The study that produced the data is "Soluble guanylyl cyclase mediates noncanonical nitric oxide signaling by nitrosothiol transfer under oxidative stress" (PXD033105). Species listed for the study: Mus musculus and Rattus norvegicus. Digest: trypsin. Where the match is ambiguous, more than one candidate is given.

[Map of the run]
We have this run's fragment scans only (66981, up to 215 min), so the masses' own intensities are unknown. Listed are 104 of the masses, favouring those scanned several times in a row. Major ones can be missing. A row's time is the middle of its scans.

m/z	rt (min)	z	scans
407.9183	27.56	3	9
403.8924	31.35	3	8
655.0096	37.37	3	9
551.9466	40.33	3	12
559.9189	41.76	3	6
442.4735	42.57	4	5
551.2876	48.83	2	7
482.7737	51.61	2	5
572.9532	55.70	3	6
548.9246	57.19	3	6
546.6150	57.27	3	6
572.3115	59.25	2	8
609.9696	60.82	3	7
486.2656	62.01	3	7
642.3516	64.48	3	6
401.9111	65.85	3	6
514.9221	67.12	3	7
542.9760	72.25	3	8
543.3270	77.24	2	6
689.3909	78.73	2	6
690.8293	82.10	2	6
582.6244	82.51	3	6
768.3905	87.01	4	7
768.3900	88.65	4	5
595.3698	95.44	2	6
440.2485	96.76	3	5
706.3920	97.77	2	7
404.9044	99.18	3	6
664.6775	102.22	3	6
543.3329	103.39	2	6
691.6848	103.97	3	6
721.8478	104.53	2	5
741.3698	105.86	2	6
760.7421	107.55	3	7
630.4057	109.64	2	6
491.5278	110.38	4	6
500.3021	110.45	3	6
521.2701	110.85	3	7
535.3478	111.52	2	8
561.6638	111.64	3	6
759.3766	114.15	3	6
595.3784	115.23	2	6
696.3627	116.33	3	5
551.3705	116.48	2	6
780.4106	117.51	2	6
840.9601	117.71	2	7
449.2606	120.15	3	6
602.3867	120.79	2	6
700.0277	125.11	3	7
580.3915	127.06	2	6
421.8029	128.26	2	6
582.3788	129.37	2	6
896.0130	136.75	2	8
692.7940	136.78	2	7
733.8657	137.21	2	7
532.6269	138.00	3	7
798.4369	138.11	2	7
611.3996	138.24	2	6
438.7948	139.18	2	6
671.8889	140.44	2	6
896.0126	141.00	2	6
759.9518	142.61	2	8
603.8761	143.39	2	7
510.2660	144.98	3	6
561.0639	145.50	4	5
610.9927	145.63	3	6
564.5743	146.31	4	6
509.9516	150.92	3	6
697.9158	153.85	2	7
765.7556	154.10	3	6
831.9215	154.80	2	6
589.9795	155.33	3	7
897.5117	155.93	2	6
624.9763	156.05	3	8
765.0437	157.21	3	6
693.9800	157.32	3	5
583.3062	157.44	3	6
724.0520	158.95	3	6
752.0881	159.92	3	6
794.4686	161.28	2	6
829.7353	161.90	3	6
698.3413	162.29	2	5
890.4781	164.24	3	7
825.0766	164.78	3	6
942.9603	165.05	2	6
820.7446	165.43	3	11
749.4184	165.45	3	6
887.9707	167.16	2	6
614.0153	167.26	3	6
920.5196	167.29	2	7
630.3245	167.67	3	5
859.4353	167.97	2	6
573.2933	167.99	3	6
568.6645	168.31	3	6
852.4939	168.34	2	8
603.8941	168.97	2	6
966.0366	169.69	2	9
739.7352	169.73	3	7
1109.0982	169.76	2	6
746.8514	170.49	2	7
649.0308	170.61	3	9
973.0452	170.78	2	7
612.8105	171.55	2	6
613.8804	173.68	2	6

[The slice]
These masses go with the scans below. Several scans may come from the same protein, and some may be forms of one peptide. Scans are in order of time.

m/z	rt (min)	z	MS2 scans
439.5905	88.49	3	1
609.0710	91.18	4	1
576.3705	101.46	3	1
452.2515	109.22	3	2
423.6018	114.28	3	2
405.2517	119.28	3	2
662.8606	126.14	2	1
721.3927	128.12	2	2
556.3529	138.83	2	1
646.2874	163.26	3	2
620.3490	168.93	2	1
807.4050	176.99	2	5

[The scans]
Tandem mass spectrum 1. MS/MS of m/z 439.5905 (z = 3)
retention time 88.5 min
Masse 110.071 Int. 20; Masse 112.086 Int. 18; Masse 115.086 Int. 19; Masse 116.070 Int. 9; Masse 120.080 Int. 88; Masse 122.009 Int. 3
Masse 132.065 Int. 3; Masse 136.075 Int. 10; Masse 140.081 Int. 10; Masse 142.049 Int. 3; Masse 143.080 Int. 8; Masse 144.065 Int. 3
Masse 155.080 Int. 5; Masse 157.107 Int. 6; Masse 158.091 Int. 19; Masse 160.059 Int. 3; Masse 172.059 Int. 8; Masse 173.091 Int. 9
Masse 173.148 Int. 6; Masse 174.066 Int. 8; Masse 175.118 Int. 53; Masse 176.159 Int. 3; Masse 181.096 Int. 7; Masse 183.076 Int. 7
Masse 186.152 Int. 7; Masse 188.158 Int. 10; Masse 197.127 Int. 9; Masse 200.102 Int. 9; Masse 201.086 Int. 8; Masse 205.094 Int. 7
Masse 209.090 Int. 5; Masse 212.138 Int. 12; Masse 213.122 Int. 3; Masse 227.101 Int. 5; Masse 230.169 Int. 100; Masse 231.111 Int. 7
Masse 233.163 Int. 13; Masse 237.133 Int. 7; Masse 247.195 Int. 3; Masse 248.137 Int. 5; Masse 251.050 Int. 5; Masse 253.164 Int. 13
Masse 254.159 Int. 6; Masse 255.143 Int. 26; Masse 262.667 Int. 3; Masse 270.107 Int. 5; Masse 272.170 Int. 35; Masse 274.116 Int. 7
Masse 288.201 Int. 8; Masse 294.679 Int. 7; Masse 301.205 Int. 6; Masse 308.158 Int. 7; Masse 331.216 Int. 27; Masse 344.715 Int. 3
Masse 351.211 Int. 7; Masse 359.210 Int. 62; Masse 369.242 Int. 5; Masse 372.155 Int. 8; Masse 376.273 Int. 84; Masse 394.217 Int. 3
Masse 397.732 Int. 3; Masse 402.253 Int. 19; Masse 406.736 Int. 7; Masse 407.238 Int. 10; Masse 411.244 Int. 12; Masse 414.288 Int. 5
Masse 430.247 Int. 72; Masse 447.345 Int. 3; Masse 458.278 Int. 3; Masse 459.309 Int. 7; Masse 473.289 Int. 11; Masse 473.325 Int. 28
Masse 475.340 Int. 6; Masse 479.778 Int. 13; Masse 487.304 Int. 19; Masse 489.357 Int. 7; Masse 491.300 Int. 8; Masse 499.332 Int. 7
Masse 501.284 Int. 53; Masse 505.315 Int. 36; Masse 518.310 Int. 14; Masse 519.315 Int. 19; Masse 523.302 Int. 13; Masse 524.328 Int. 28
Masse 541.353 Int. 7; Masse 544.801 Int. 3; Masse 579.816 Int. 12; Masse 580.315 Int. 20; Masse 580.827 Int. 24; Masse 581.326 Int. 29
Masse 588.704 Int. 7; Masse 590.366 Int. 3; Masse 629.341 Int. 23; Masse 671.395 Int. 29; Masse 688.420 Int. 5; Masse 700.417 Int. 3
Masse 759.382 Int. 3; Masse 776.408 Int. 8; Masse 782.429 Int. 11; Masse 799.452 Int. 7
Ranked matches:
* [+229.1629]-EAAQFLRPR [very high, 99%]
From: Growth arrest-specific protein 6 (Gas6, Q63772, Rattus norvegicus)
Fragment annotation: [(175.118, "y1"), (272.170, "y2"), (541.353, "y4"), (688.420, "y5"), (344.715, "y5 2+"), (479.778, "y8 2+"), (359.210, "b1"), (430.247, "b2"), (501.284, "b3"), (629.341, "b4"), (776.408, "b5"), (523.302, "b7 2+"), (157.107, "y1-H2O"), (158.091, "y1-NH3"), (254.159, "y2-H2O"), (255.143, "y2-NH3"), (411.244, "y3-NH3"), (524.328, "y4-NH3"), (262.667, "y4-NH3 2+"), (671.395, "y5-NH3"), (799.452, "y6-NH3"), (759.382, "b5-NH3"), (331.216, "a1"), (402.253, "a2"), (473.289, "a3"), (115.086, "int(AA-CO)"), (143.080, "int(AA)"), (200.102, "int(AQ)"), (112.086, "imm. R-NH3"), (120.080, "imm. F"), (230.169, "intact tag")]

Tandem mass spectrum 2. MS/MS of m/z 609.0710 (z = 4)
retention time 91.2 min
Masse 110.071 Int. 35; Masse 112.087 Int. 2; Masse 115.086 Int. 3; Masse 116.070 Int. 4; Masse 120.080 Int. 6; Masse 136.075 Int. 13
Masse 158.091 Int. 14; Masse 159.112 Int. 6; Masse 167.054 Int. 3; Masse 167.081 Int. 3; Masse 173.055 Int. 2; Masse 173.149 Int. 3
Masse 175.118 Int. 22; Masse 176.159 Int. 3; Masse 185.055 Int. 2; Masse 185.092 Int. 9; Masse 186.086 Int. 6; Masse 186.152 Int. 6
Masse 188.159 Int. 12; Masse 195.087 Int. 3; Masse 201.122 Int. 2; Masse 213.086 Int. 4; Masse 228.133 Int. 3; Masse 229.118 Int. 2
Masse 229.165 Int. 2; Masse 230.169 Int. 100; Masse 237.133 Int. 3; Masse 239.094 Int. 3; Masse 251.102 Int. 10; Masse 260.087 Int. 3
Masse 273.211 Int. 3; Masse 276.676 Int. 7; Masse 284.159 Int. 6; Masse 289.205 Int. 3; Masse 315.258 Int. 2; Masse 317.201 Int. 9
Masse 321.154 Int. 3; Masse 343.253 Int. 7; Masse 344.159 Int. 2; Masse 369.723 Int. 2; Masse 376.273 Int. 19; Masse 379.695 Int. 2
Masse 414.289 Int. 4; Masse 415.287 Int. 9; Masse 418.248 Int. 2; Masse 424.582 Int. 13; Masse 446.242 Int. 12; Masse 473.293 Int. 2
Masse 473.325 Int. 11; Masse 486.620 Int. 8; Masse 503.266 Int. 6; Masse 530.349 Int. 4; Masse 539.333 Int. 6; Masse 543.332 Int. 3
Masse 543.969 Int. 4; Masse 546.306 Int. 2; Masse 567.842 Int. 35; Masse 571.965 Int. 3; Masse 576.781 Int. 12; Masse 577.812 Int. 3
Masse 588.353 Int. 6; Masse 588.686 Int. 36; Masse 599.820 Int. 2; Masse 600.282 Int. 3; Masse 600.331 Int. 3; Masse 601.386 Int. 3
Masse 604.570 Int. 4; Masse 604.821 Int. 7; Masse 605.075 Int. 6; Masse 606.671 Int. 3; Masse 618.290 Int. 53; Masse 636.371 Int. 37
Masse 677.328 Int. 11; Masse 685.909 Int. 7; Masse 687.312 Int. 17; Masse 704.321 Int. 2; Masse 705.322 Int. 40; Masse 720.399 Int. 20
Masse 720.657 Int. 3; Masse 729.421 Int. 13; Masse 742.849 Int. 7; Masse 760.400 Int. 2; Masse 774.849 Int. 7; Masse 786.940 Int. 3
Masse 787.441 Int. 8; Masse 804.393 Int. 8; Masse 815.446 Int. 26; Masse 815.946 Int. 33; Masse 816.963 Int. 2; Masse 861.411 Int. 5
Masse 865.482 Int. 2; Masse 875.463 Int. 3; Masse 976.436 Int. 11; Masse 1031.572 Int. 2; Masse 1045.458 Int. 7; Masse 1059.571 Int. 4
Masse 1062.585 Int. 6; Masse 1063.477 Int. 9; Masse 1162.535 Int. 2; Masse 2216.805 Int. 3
Ranked matches:
* [+229.1629]-SEGDSVGDSVHGK[+229.1629]PSVVYR [very high, 99%]
From: Protein RER1 (Rer1, Q498C8, Rattus norvegicus)
Fragment annotation: [(175.118, "y1"), (720.399, "y6"), (539.333, "y7 2+"), (567.842, "y8 2+"), (636.371, "y9 2+"), (424.582, "y9 3+"), (685.909, "y10 2+"), (729.421, "y11 2+"), (486.620, "y11 3+"), (786.940, "y12 2+"), (815.446, "y13 2+"), (543.969, "y13 3+"), (317.201, "b1"), (446.242, "b2"), (503.266, "b3"), (618.290, "b4"), (705.322, "b5"), (804.393, "b6"), (861.411, "b7"), (976.436, "b8"), (1063.477, "b9"), (1162.535, "b10"), (571.965, "b13 3+"), (158.091, "y1-NH3"), (321.154, "y2-NH3"), (600.282, "b4-H2O"), (687.312, "b5-H2O"), (1045.458, "b9-H2O"), (289.205, "a1"), (418.248, "a2"), (677.328, "a5"), (604.570, "parent-H2O 4+"), (604.821, "parent-NH3 4+"), (167.081, "int(PS-H2O)"), (173.055, "int(GD)"), (185.092, "int(PS)"), (195.087, "int(HG)"), (237.133, "int(VH)"), (260.087, "int(GDS)"), (284.159, "int(PSV)"), (415.287, "int(GK[+229.1629])"), (110.071, "imm. H"), (112.087, "imm. R-NH3"), (136.075, "imm. Y"), (230.169, "intact tag"), (605.075, "parent-NH3 4+ iso1"), (815.946, "y13 2+ iso1")]

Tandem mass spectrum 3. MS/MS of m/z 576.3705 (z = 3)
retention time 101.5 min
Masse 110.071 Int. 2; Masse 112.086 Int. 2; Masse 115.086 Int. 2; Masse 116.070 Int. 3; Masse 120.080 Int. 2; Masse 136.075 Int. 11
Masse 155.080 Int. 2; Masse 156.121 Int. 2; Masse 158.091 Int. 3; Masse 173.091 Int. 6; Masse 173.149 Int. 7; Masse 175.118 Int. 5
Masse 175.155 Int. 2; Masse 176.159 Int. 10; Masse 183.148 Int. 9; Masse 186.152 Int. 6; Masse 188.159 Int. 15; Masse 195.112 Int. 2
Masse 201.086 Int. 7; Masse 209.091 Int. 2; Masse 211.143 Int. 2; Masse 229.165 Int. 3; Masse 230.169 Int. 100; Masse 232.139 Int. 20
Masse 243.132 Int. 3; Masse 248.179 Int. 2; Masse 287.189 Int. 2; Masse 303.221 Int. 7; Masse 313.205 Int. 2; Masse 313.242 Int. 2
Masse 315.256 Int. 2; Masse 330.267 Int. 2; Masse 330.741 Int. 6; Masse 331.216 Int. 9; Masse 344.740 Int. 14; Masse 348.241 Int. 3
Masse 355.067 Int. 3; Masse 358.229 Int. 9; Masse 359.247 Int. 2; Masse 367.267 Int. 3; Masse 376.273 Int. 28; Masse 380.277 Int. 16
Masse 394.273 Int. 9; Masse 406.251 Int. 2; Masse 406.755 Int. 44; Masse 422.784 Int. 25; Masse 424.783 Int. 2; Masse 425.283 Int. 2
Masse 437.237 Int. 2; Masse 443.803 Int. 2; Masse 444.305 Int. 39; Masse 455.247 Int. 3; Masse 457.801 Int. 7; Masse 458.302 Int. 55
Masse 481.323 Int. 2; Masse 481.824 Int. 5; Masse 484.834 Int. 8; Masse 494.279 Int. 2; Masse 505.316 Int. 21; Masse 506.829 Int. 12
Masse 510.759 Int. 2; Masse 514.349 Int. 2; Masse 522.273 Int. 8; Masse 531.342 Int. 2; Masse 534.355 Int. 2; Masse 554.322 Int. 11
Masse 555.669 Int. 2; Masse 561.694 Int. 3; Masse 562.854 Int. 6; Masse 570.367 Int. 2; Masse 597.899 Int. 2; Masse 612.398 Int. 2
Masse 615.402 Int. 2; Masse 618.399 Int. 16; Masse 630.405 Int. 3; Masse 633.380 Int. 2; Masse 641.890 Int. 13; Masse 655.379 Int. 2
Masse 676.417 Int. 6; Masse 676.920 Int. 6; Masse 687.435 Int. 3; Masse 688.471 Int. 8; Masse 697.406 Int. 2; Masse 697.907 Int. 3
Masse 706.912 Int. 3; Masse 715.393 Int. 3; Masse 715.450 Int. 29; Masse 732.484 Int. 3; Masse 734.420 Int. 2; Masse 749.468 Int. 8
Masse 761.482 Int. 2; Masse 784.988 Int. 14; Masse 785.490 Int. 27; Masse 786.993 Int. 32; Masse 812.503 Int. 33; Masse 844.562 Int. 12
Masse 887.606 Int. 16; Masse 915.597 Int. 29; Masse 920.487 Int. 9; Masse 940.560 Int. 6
Ranked matches:
* [+229.1629]-TK[+229.1629]VGAPPLEK[+229.1629] [very high, 99%]
From: Trifunctional enzyme subunit beta, mitochondrial (Hadhb, Q60587, Rattus norvegicus)
Fragment annotation: [(376.273, "y1"), (505.316, "y2"), (618.399, "y3"), (715.450, "y4"), (358.229, "y4 2+"), (812.503, "y5"), (406.755, "y5 2+"), (940.560, "y7"), (331.216, "b1"), (688.471, "b2"), (344.740, "b2 2+"), (394.273, "b3 2+"), (844.562, "b4"), (422.784, "b4 2+"), (915.597, "b5"), (458.302, "b5 2+"), (506.829, "b6 2+"), (676.417, "b9 2+"), (359.247, "y1-NH3"), (303.221, "a1"), (887.606, "a5"), (570.367, "parent-H2O 3+"), (183.148, "int(PL-CO)"), (195.112, "int(PP)"), (211.143, "int(PL)"), (243.132, "int(LE)"), (437.237, "int(PPLE)"), (514.349, "int(K[+229.1629]VG)"), (230.169, "intact tag"), (676.920, "b9 2+ iso1")]

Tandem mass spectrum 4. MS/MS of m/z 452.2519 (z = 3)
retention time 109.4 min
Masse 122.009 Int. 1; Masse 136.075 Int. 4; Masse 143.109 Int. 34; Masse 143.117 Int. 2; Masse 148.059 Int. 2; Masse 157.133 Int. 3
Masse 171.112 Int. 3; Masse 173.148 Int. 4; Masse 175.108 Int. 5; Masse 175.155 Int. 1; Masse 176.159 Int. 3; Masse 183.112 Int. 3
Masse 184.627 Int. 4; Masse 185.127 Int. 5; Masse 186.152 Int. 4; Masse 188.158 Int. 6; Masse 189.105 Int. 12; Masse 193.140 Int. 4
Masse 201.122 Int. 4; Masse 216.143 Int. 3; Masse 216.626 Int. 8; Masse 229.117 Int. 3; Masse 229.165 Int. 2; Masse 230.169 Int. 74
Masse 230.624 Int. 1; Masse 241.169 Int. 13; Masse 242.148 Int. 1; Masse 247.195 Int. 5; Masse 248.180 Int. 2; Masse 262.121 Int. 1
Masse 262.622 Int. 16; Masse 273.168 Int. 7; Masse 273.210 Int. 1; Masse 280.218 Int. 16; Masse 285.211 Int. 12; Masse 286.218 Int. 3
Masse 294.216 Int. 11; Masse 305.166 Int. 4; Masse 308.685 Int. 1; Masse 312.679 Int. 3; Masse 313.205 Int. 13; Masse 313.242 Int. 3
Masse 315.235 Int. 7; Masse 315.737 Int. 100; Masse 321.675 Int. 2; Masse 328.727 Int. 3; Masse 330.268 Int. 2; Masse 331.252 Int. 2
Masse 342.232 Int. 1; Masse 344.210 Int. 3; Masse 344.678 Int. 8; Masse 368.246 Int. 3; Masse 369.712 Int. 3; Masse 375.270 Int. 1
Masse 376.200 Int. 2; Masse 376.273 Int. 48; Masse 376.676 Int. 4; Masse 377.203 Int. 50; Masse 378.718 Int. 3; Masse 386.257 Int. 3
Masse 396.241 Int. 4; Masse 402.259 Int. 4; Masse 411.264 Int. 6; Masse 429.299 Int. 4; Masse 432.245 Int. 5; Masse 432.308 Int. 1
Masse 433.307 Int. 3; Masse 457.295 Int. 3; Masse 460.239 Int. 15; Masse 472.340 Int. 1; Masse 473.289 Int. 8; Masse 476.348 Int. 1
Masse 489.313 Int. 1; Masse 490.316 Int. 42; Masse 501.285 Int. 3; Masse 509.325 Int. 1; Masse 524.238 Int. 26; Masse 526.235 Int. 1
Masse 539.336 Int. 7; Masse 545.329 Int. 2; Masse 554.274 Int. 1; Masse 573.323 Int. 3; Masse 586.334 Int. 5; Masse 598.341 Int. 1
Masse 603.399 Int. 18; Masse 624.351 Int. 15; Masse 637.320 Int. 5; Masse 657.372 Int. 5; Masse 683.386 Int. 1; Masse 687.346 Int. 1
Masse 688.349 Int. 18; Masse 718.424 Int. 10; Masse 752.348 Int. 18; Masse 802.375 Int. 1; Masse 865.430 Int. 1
Ranked matches:
* [+229.1629]-M[+15.9949]M[+15.9949]LDLNK[+229.1629] [very high, 99%]
From: Trifunctional enzyme subunit beta, mitochondrial (Hadhb, Q60587, Rattus norvegicus)
Fragment annotation: [(376.273, "y1"), (490.316, "y2"), (603.399, "y3"), (718.424, "y4"), (377.203, "b1"), (524.238, "b2"), (637.320, "b3"), (752.348, "b4"), (865.430, "b5"), (473.289, "y2-NH3"), (460.239, "b2-CH4SO"), (573.323, "b3-CH4SO"), (688.349, "b4-CH4SO"), (230.169, "intact tag")]

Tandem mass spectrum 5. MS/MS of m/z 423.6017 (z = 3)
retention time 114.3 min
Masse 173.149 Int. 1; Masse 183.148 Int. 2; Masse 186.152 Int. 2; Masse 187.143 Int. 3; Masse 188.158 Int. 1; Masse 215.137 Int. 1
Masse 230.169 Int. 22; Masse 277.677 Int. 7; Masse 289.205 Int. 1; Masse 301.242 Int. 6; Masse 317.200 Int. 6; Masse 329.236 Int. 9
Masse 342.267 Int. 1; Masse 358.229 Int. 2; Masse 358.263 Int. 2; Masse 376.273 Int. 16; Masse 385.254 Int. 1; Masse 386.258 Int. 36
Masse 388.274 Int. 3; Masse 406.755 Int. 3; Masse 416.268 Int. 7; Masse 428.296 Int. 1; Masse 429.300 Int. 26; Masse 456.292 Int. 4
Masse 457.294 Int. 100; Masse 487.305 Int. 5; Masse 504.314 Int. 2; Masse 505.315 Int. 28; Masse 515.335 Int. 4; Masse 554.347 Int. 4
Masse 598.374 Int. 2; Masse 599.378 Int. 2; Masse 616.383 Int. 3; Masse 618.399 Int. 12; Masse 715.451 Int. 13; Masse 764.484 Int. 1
Against scan 3, the neutral mass is about 458.31 Da lighter. The peaks in common include that scan's y1, y2, y3, y4, y4 2+ and y5 2+. Moved by the same mass: scan 3's b4 to 386.258 (b2 here), b5 to 457.294 (b3 here).
Ranked matches:
* [+229.1629]-VGAPPLEK[+229.1629] [very high, 99%]
From: Trifunctional enzyme subunit beta, mitochondrial (Hadhb, Q60587, Rattus norvegicus)
Fragment annotation: [(376.273, "y1"), (505.315, "y2"), (618.399, "y3"), (715.451, "y4"), (358.229, "y4 2+"), (406.755, "y5 2+"), (329.236, "b1"), (386.258, "b2"), (457.294, "b3"), (554.347, "b4"), (764.484, "b6"), (487.305, "y2-H2O"), (301.242, "a1"), (358.263, "a2"), (429.300, "a3"), (230.169, "intact tag")]

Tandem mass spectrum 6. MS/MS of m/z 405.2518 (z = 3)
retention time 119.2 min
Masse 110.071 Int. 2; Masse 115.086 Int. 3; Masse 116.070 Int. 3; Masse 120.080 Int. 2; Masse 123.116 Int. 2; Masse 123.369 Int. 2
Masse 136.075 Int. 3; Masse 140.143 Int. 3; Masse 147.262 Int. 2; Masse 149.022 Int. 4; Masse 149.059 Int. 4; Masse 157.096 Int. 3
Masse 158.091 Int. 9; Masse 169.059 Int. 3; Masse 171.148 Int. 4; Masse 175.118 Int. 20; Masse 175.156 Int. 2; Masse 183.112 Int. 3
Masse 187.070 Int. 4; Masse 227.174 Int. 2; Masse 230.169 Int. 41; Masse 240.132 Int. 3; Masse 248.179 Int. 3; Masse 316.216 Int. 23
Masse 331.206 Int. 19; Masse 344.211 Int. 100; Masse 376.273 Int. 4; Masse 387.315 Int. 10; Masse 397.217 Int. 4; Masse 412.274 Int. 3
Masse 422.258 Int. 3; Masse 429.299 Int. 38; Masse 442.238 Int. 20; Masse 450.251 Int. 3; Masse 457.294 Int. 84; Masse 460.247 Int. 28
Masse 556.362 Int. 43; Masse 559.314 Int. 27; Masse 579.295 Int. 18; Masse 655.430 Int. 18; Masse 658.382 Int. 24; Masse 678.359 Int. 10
Ranked matches:
* [+229.1629]-NIVVVEGVR [very high, 99%]
From: Trifunctional enzyme subunit beta, mitochondrial (Hadhb, Q60587, Rattus norvegicus)
Fragment annotation: [(175.118, "y1"), (331.206, "y3"), (460.247, "y4"), (559.314, "y5"), (658.382, "y6"), (344.211, "b1"), (457.294, "b2"), (556.362, "b3"), (655.430, "b4"), (158.091, "y1-NH3"), (442.238, "y4-H2O"), (316.216, "a1"), (429.299, "a2"), (157.096, "int(GV)"), (169.059, "int(EG-H2O)"), (187.070, "int(EG)"), (230.169, "intact tag")]

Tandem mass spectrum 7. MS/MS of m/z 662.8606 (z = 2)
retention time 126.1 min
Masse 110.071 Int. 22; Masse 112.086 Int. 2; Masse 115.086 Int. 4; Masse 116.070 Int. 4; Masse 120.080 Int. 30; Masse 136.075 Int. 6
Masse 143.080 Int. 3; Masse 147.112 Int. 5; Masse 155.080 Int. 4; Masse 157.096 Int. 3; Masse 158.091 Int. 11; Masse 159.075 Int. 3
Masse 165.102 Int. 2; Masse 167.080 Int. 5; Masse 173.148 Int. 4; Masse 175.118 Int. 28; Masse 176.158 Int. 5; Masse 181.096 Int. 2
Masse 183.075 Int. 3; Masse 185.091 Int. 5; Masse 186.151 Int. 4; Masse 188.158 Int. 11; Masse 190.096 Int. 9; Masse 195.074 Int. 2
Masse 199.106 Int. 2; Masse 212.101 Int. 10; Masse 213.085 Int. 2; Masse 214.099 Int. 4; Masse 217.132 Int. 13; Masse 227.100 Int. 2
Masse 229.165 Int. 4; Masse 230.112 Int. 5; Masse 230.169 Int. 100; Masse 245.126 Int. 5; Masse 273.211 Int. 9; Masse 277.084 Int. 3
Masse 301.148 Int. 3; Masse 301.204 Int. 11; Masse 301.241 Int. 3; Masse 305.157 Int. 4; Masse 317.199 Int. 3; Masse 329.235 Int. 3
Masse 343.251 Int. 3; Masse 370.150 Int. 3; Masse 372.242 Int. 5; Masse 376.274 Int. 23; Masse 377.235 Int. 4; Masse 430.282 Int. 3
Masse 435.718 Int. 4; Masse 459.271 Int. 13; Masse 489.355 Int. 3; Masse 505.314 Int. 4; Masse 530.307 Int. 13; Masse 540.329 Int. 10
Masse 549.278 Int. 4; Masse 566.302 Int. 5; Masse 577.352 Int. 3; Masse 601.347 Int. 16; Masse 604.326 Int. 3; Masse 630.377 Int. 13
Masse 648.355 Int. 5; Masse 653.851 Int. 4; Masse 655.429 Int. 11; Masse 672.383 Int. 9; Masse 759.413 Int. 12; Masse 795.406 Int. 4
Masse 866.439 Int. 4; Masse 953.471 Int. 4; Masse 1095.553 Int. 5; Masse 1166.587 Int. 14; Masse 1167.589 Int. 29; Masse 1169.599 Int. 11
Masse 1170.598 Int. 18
Ranked matches:
* [+229.1629]-AASAAASPFFR [very high, 99%]
From: Armadillo repeat-containing protein 5 (Armc5, Q5PQP9, Rattus norvegicus)
Fragment annotation: [(175.118, "y1"), (566.302, "y4"), (795.406, "y7"), (866.439, "y8"), (953.471, "y9"), (301.204, "b1"), (372.242, "b2"), (459.271, "b3"), (530.307, "b4"), (601.347, "b5"), (672.383, "b6"), (759.413, "b7"), (158.091, "y1-NH3"), (305.157, "y2-NH3"), (549.278, "y4-NH3"), (273.211, "a1"), (653.851, "parent-H2O 2+"), (212.101, "int(ASA-H2O)"), (230.112, "int(ASA)"), (301.148, "int(ASAA)"), (112.086, "imm. R-NH3"), (120.080, "imm. F"), (230.169, "intact tag")]

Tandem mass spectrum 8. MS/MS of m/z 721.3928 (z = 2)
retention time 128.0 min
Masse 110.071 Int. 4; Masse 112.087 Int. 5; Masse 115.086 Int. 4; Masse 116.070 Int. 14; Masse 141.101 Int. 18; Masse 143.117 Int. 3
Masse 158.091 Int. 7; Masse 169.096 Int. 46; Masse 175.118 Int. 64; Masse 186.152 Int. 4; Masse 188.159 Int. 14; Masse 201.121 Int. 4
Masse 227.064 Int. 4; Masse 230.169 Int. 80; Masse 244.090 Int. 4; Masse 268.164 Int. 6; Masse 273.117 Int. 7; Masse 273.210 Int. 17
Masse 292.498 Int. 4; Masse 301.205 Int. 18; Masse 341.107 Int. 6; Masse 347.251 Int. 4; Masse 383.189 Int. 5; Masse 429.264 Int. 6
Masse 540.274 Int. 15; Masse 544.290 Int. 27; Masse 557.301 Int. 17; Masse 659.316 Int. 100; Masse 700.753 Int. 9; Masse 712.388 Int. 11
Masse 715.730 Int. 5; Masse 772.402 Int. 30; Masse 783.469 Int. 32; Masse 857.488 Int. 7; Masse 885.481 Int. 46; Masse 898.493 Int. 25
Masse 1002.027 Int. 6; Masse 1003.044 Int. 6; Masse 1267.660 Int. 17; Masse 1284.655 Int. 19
Ranked matches:
* [+229.1629]-AQDDLIPAVDR [very high, 99%]
From: Shiftless antiviral inhibitor of ribosomal frameshifting protein homolog (Shfl, Q5RJN4, Rattus norvegicus)
Fragment annotation: [(175.118, "y1"), (557.301, "y5"), (783.469, "y7"), (898.493, "y8"), (301.205, "b1"), (429.264, "b2"), (544.290, "b3"), (659.316, "b4"), (772.402, "b5"), (885.481, "b6"), (1267.660, "b10"), (158.091, "y1-NH3"), (273.117, "y2-NH3"), (540.274, "y5-NH3"), (273.210, "a1"), (857.488, "a6"), (712.388, "parent-H2O 2+"), (141.101, "int(PA-CO)"), (169.096, "int(PA)"), (244.090, "int(QD)"), (268.164, "int(PAV)"), (383.189, "int(PAVD)"), (112.087, "imm. R-NH3"), (230.169, "intact tag")]

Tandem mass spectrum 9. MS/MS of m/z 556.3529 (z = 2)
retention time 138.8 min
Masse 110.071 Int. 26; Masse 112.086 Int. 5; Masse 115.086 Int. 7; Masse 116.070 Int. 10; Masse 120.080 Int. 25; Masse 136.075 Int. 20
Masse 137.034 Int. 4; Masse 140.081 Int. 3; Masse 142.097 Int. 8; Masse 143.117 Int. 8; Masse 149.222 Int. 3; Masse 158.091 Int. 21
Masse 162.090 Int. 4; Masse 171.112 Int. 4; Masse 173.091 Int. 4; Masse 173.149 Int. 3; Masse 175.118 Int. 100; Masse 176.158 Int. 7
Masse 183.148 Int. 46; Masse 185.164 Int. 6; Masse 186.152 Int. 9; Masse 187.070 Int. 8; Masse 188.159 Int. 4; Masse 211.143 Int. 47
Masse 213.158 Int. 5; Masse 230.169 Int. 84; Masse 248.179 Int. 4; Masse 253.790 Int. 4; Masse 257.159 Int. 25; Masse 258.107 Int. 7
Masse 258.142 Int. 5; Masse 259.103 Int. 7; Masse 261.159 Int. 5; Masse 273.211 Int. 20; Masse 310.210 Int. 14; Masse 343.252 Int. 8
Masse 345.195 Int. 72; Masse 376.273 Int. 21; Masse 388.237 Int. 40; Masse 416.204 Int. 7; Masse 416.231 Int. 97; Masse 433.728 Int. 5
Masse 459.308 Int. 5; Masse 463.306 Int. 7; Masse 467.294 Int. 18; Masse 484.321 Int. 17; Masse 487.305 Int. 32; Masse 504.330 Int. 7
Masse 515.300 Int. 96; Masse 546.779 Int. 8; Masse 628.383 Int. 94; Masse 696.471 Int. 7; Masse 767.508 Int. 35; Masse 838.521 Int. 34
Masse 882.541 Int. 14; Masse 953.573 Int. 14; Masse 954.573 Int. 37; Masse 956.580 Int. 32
Ranked matches:
* [+229.1629]-DAVLPLVR [very high, 99%]
From: Ras GTPase-activating protein 2 (Rasa2, Q63713, Rattus norvegicus)
Fragment annotation: [(175.118, "y1"), (484.321, "y4"), (696.471, "y6"), (767.508, "y7"), (345.195, "b1"), (416.231, "b2"), (515.300, "b3"), (628.383, "b4"), (838.521, "b6"), (158.091, "y1-NH3"), (257.159, "y2-NH3"), (467.294, "y4-NH3"), (388.237, "a2"), (487.305, "a3"), (143.117, "int(AV-CO)"), (171.112, "int(AV)"), (183.148, "int(LP-CO)"), (185.164, "int(VL-CO)"), (211.143, "int(LP)"), (213.158, "int(VL)"), (310.210, "int(VLP)"), (112.086, "imm. R-NH3"), (230.169, "intact tag")]

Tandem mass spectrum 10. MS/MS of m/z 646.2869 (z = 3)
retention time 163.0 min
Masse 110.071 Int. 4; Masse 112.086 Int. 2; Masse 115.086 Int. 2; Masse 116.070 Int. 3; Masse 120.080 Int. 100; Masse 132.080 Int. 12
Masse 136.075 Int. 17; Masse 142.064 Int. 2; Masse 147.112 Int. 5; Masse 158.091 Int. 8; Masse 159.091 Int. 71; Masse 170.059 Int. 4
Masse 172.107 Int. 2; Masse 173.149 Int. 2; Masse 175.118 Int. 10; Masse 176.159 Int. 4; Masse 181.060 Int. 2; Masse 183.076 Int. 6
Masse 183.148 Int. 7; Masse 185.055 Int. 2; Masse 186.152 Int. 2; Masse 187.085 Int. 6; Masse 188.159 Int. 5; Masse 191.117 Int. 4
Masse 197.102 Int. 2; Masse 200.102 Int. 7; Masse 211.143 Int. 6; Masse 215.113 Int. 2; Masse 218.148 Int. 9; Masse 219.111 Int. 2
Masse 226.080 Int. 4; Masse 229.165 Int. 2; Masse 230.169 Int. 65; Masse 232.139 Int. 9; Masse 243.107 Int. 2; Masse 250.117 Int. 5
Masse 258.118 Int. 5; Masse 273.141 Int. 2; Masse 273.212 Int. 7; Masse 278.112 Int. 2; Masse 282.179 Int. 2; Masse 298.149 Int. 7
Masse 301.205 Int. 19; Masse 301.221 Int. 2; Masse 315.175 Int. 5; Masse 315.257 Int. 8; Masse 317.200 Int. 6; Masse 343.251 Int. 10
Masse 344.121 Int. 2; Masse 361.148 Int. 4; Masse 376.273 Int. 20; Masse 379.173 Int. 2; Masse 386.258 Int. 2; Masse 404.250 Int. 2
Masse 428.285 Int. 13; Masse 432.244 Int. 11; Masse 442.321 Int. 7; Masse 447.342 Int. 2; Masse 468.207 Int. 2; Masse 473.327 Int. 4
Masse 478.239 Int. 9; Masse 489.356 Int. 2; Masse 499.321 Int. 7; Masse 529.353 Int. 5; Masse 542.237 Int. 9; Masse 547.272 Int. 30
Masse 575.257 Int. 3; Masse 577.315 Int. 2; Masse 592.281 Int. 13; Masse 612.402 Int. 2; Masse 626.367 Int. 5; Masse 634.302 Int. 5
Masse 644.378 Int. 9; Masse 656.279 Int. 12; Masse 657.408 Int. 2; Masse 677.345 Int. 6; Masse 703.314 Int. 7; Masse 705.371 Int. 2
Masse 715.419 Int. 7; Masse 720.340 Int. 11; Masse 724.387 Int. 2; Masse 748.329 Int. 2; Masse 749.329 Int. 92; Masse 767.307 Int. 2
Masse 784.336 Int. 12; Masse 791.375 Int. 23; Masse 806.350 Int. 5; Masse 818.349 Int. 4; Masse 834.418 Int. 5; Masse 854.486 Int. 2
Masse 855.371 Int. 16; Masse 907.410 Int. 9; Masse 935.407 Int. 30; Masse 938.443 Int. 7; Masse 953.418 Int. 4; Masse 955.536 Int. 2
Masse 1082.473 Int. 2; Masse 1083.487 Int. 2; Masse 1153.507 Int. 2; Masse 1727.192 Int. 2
Ranked matches:
* [+229.1629]-AMDSDWFAQNYM[+15.9949]GR [very high, 99%]
From: Trifunctional enzyme subunit beta, mitochondrial (Hadhb, Q60587, Rattus norvegicus)
Fragment annotation: [(175.118, "y1"), (232.139, "y2"), (379.173, "y3"), (542.237, "y4"), (656.279, "y5"), (784.336, "y6"), (855.371, "y7"), (301.205, "b1"), (432.244, "b2"), (547.272, "b3"), (634.302, "b4"), (749.329, "b5"), (935.407, "b6"), (1082.473, "b7"), (1153.507, "b8"), (158.091, "y1-NH3"), (215.113, "y2-NH3"), (315.175, "y3-CH4SO"), (478.239, "y4-CH4SO"), (592.281, "y5-CH4SO"), (720.340, "y6-CH4SO"), (767.307, "y6-NH3"), (791.375, "y7-CH4SO"), (938.443, "y8-CH4SO"), (273.212, "a1"), (404.250, "a2"), (907.410, "a6"), (172.107, "int(AQ-CO)"), (191.117, "int(FA-CO)"), (200.102, "int(AQ)"), (219.111, "int(FA)"), (243.107, "int(QN)"), (250.117, "int(NY-CO)"), (278.112, "int(NY)"), (112.086, "imm. R-NH3"), (120.080, "imm. F"), (136.075, "imm. Y"), (159.091, "imm. W"), (230.169, "intact tag")]

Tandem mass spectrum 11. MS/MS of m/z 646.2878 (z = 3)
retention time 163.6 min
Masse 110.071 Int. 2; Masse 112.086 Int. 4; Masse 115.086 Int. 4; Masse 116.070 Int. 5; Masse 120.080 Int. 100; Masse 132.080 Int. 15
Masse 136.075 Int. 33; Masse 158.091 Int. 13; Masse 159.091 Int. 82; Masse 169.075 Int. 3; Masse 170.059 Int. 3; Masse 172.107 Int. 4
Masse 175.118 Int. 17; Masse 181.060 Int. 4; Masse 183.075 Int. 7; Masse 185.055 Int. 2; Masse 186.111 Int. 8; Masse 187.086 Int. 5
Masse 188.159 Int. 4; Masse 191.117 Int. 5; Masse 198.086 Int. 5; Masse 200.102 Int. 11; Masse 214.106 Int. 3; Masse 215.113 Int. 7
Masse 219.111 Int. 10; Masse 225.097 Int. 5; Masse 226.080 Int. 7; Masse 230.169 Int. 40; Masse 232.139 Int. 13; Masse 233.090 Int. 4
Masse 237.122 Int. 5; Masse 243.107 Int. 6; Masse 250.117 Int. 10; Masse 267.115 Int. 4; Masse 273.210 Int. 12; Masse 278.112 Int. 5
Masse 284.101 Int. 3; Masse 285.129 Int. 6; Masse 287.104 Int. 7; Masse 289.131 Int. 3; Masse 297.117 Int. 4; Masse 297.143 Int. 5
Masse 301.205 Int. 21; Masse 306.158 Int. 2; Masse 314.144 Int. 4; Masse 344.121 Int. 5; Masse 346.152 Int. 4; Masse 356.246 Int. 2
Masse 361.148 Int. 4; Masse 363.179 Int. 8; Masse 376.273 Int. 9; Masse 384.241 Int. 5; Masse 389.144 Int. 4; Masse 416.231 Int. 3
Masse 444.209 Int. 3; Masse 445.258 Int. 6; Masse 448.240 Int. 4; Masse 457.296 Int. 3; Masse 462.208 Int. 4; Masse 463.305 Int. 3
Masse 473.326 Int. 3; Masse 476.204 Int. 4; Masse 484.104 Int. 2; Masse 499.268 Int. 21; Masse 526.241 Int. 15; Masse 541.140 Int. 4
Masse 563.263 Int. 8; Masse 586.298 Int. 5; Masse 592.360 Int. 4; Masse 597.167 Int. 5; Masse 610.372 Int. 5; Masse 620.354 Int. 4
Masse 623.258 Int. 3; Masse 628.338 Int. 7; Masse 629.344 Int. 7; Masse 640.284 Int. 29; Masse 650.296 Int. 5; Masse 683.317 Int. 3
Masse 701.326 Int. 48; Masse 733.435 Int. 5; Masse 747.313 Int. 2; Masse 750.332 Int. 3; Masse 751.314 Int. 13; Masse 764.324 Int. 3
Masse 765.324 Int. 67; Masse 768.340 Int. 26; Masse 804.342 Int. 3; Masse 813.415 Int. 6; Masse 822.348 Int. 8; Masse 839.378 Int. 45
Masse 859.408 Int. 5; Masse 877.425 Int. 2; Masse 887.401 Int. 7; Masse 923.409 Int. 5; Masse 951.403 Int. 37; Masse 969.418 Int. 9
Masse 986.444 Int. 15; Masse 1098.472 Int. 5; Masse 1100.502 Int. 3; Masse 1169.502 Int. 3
Same precursor as scan 10. A modification may sit on another residue here, which would move the fragments between the two sites. Shared peaks include scan 10's b1, y1 and y2.
Ranked matches:
* [+229.1629]-AM[+15.9949]DSDWFAQNYMGR [very high, 99%]
From: Trifunctional enzyme subunit beta, mitochondrial (Hadhb, Q60587, Rattus norvegicus)
Fragment annotation: [(175.118, "y1"), (232.139, "y2"), (363.179, "y3"), (526.241, "y4"), (640.284, "y5"), (768.340, "y6"), (839.378, "y7"), (986.444, "y8"), (301.205, "b1"), (448.240, "b2"), (563.263, "b3"), (650.296, "b4"), (765.324, "b5"), (951.403, "b6"), (1098.472, "b7"), (1169.502, "b8"), (158.091, "y1-NH3"), (215.113, "y2-NH3"), (346.152, "y3-NH3"), (623.258, "y5-NH3"), (751.314, "y6-NH3"), (822.348, "y7-NH3"), (969.418, "y8-NH3"), (384.241, "b2-CH4SO"), (499.268, "b3-CH4SO"), (586.298, "b4-CH4SO"), (701.326, "b5-CH4SO"), (747.313, "b5-H2O"), (887.401, "b6-CH4SO"), (273.210, "a1"), (923.409, "a6"), (172.107, "int(AQ-CO)"), (191.117, "int(FA-CO)"), (200.102, "int(AQ)"), (219.111, "int(FA)"), (243.107, "int(QN)"), (250.117, "int(NY-CO)"), (278.112, "int(NY)"), (314.144, "int(AQN)"), (389.144, "int(SDW)"), (112.086, "imm. R-NH3"), (120.080, "imm. F"), (136.075, "imm. Y"), (159.091, "imm. W"), (230.169, "intact tag")]

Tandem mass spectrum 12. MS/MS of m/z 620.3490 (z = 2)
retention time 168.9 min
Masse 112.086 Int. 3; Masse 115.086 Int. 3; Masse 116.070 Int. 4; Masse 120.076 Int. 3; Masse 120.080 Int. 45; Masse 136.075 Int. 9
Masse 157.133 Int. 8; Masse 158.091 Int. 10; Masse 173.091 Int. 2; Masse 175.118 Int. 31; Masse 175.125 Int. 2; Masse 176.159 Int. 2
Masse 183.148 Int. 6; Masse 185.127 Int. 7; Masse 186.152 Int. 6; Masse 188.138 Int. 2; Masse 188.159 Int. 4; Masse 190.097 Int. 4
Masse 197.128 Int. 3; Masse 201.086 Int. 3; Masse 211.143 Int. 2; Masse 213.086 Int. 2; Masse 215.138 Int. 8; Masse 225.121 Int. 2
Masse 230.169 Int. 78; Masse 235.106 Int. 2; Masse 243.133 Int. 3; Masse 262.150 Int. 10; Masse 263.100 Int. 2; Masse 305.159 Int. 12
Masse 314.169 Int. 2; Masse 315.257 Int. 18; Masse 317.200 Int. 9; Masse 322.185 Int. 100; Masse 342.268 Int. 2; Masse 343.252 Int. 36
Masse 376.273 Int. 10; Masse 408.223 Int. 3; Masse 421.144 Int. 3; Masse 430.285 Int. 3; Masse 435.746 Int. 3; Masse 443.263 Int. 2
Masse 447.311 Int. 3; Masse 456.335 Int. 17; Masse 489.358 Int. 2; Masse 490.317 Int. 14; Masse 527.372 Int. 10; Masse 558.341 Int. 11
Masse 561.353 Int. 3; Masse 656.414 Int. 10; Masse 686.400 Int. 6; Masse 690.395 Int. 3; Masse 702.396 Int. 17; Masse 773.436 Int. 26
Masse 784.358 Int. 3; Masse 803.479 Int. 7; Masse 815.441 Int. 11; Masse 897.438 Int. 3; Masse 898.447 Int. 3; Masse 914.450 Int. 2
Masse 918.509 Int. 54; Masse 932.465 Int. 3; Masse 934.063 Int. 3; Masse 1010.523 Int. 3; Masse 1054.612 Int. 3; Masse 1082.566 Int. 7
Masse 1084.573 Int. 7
Ranked matches:
* [+229.1629]-LLAEFDFR [very high, 99%]
From: Growth arrest-specific protein 6 (Gas6, Q63772, Rattus norvegicus)
Fragment annotation: [(175.118, "y1"), (322.185, "y2"), (784.358, "y6"), (897.438, "y7"), (343.252, "b1"), (456.335, "b2"), (527.372, "b3"), (656.414, "b4"), (803.479, "b5"), (918.509, "b6"), (158.091, "y1-NH3"), (305.159, "y2-NH3"), (315.257, "a1"), (157.133, "int(LA-CO)"), (173.091, "int(AE-CO)"), (185.127, "int(LA)"), (201.086, "int(AE)"), (235.106, "int(FD-CO)"), (263.100, "int(FD)"), (314.169, "int(LAE)"), (112.086, "imm. R-NH3"), (120.080, "imm. F"), (230.169, "intact tag"), (898.447, "y7 iso1")]
Probably co-isolated: [+229.1629]-LFPDAPLALEANK[+229.1629], 3+, precursor 619.70. Ions: y1 376.273, b2 490.317, y3 561.353, y4 690.395, b4 702.396, b5 773.436, b8 1054.612

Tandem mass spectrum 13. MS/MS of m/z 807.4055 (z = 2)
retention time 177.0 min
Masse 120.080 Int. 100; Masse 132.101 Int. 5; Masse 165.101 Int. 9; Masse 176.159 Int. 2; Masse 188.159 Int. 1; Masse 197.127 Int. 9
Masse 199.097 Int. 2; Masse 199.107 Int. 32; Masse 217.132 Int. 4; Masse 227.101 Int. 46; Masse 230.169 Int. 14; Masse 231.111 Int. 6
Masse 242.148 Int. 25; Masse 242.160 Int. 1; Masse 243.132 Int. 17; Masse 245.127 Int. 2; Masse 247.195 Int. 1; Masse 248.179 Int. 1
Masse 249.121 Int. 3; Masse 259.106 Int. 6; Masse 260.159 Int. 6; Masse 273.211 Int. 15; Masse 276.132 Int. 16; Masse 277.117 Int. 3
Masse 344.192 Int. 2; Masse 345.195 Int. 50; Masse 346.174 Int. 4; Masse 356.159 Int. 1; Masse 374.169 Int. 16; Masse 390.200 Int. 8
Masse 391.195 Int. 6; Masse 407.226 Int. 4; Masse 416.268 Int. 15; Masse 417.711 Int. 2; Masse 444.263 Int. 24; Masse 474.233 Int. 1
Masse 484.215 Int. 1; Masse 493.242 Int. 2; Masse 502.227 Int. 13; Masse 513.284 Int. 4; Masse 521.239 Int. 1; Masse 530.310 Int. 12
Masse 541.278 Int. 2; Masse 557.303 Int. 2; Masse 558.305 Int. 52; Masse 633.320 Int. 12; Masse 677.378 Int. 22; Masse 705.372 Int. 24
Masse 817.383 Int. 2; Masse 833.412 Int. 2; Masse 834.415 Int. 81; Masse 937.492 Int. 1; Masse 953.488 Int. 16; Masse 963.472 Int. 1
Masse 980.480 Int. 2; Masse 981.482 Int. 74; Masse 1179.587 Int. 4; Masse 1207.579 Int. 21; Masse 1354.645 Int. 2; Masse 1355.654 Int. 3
Ranked matches:
* [+229.1629]-DVNFEFPEFQL [very high, 99%]
From: Small ribosomal subunit protein eS7 (Rps7, P62083, Rattus norvegicus)
Fragment annotation: [(132.101, "y1"), (260.159, "y2"), (407.226, "y3"), (633.320, "y5"), (345.195, "b1"), (444.263, "b2"), (558.305, "b3"), (705.372, "b4"), (834.415, "b5"), (981.482, "b6"), (1207.579, "b8"), (1354.645, "b9"), (242.148, "y2-H2O"), (243.132, "y2-NH3"), (390.200, "y3-NH3"), (541.278, "b3-NH3"), (817.383, "b5-NH3"), (963.472, "b6-H2O"), (416.268, "a2"), (530.310, "a3"), (677.378, "a4"), (953.488, "a6"), (1179.587, "a8"), (199.107, "int(PE-CO)"), (217.132, "int(FP-CO)"), (227.101, "int(PE)"), (245.127, "int(FP)"), (249.121, "int(FE-CO)"), (259.106, "int(FE-H2O)"), (276.132, "int(FQ)"), (277.117, "int(FE)"), (356.159, "int(EFP-H2O)"), (374.169, "int(EFP)"), (502.227, "int(PEFQ)"), (521.239, "int(FEFP)"), (120.080, "imm. F"), (230.169, "intact tag")]

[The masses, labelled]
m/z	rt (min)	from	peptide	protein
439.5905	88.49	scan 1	[+229.1629]-EAAQFLRPR	Gas6
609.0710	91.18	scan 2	[+229.1629]-SEGDSVGDSVHGK[+229.1629]PSVVYR	Rer1
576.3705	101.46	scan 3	[+229.1629]-TK[+229.1629]VGAPPLEK[+229.1629]	Hadhb
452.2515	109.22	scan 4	[+229.1629]-M[+15.9949]M[+15.9949]LDLNK[+229.1629]	Hadhb
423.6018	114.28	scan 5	[+229.1629]-VGAPPLEK[+229.1629]	Hadhb
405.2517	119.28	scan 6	[+229.1629]-NIVVVEGVR	Hadhb
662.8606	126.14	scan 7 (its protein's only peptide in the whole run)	[+229.1629]-AASAAASPFFR	Armc5 (rests on one peptide)
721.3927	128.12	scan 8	[+229.1629]-AQDDLIPAVDR	Shfl
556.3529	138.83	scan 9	[+229.1629]-DAVLPLVR	Rasa2
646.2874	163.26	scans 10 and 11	[+229.1629]-AMDSDWFAQNYM[+15.9949]GR	Hadhb
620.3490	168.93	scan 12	[+229.1629]-LLAEFDFR	Gas6
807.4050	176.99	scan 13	[+229.1629]-DVNFEFPEFQL	Rps7

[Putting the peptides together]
- Scans 1 and 12: 2 peptides of Growth arrest-specific protein 6 (Gas6, Q63772, Rattus norvegicus). These scans cover residues 34-42 and 316-323 of its 674 residues.
- Scans 3, 4, 5, 6, 10 and 11: 5 peptides of Trifunctional enzyme subunit beta, mitochondrial (Hadhb, Q60587, Rattus norvegicus). These scans cover residues 54-62, 183-189, 393-406 and 408-417 of its 475 residues.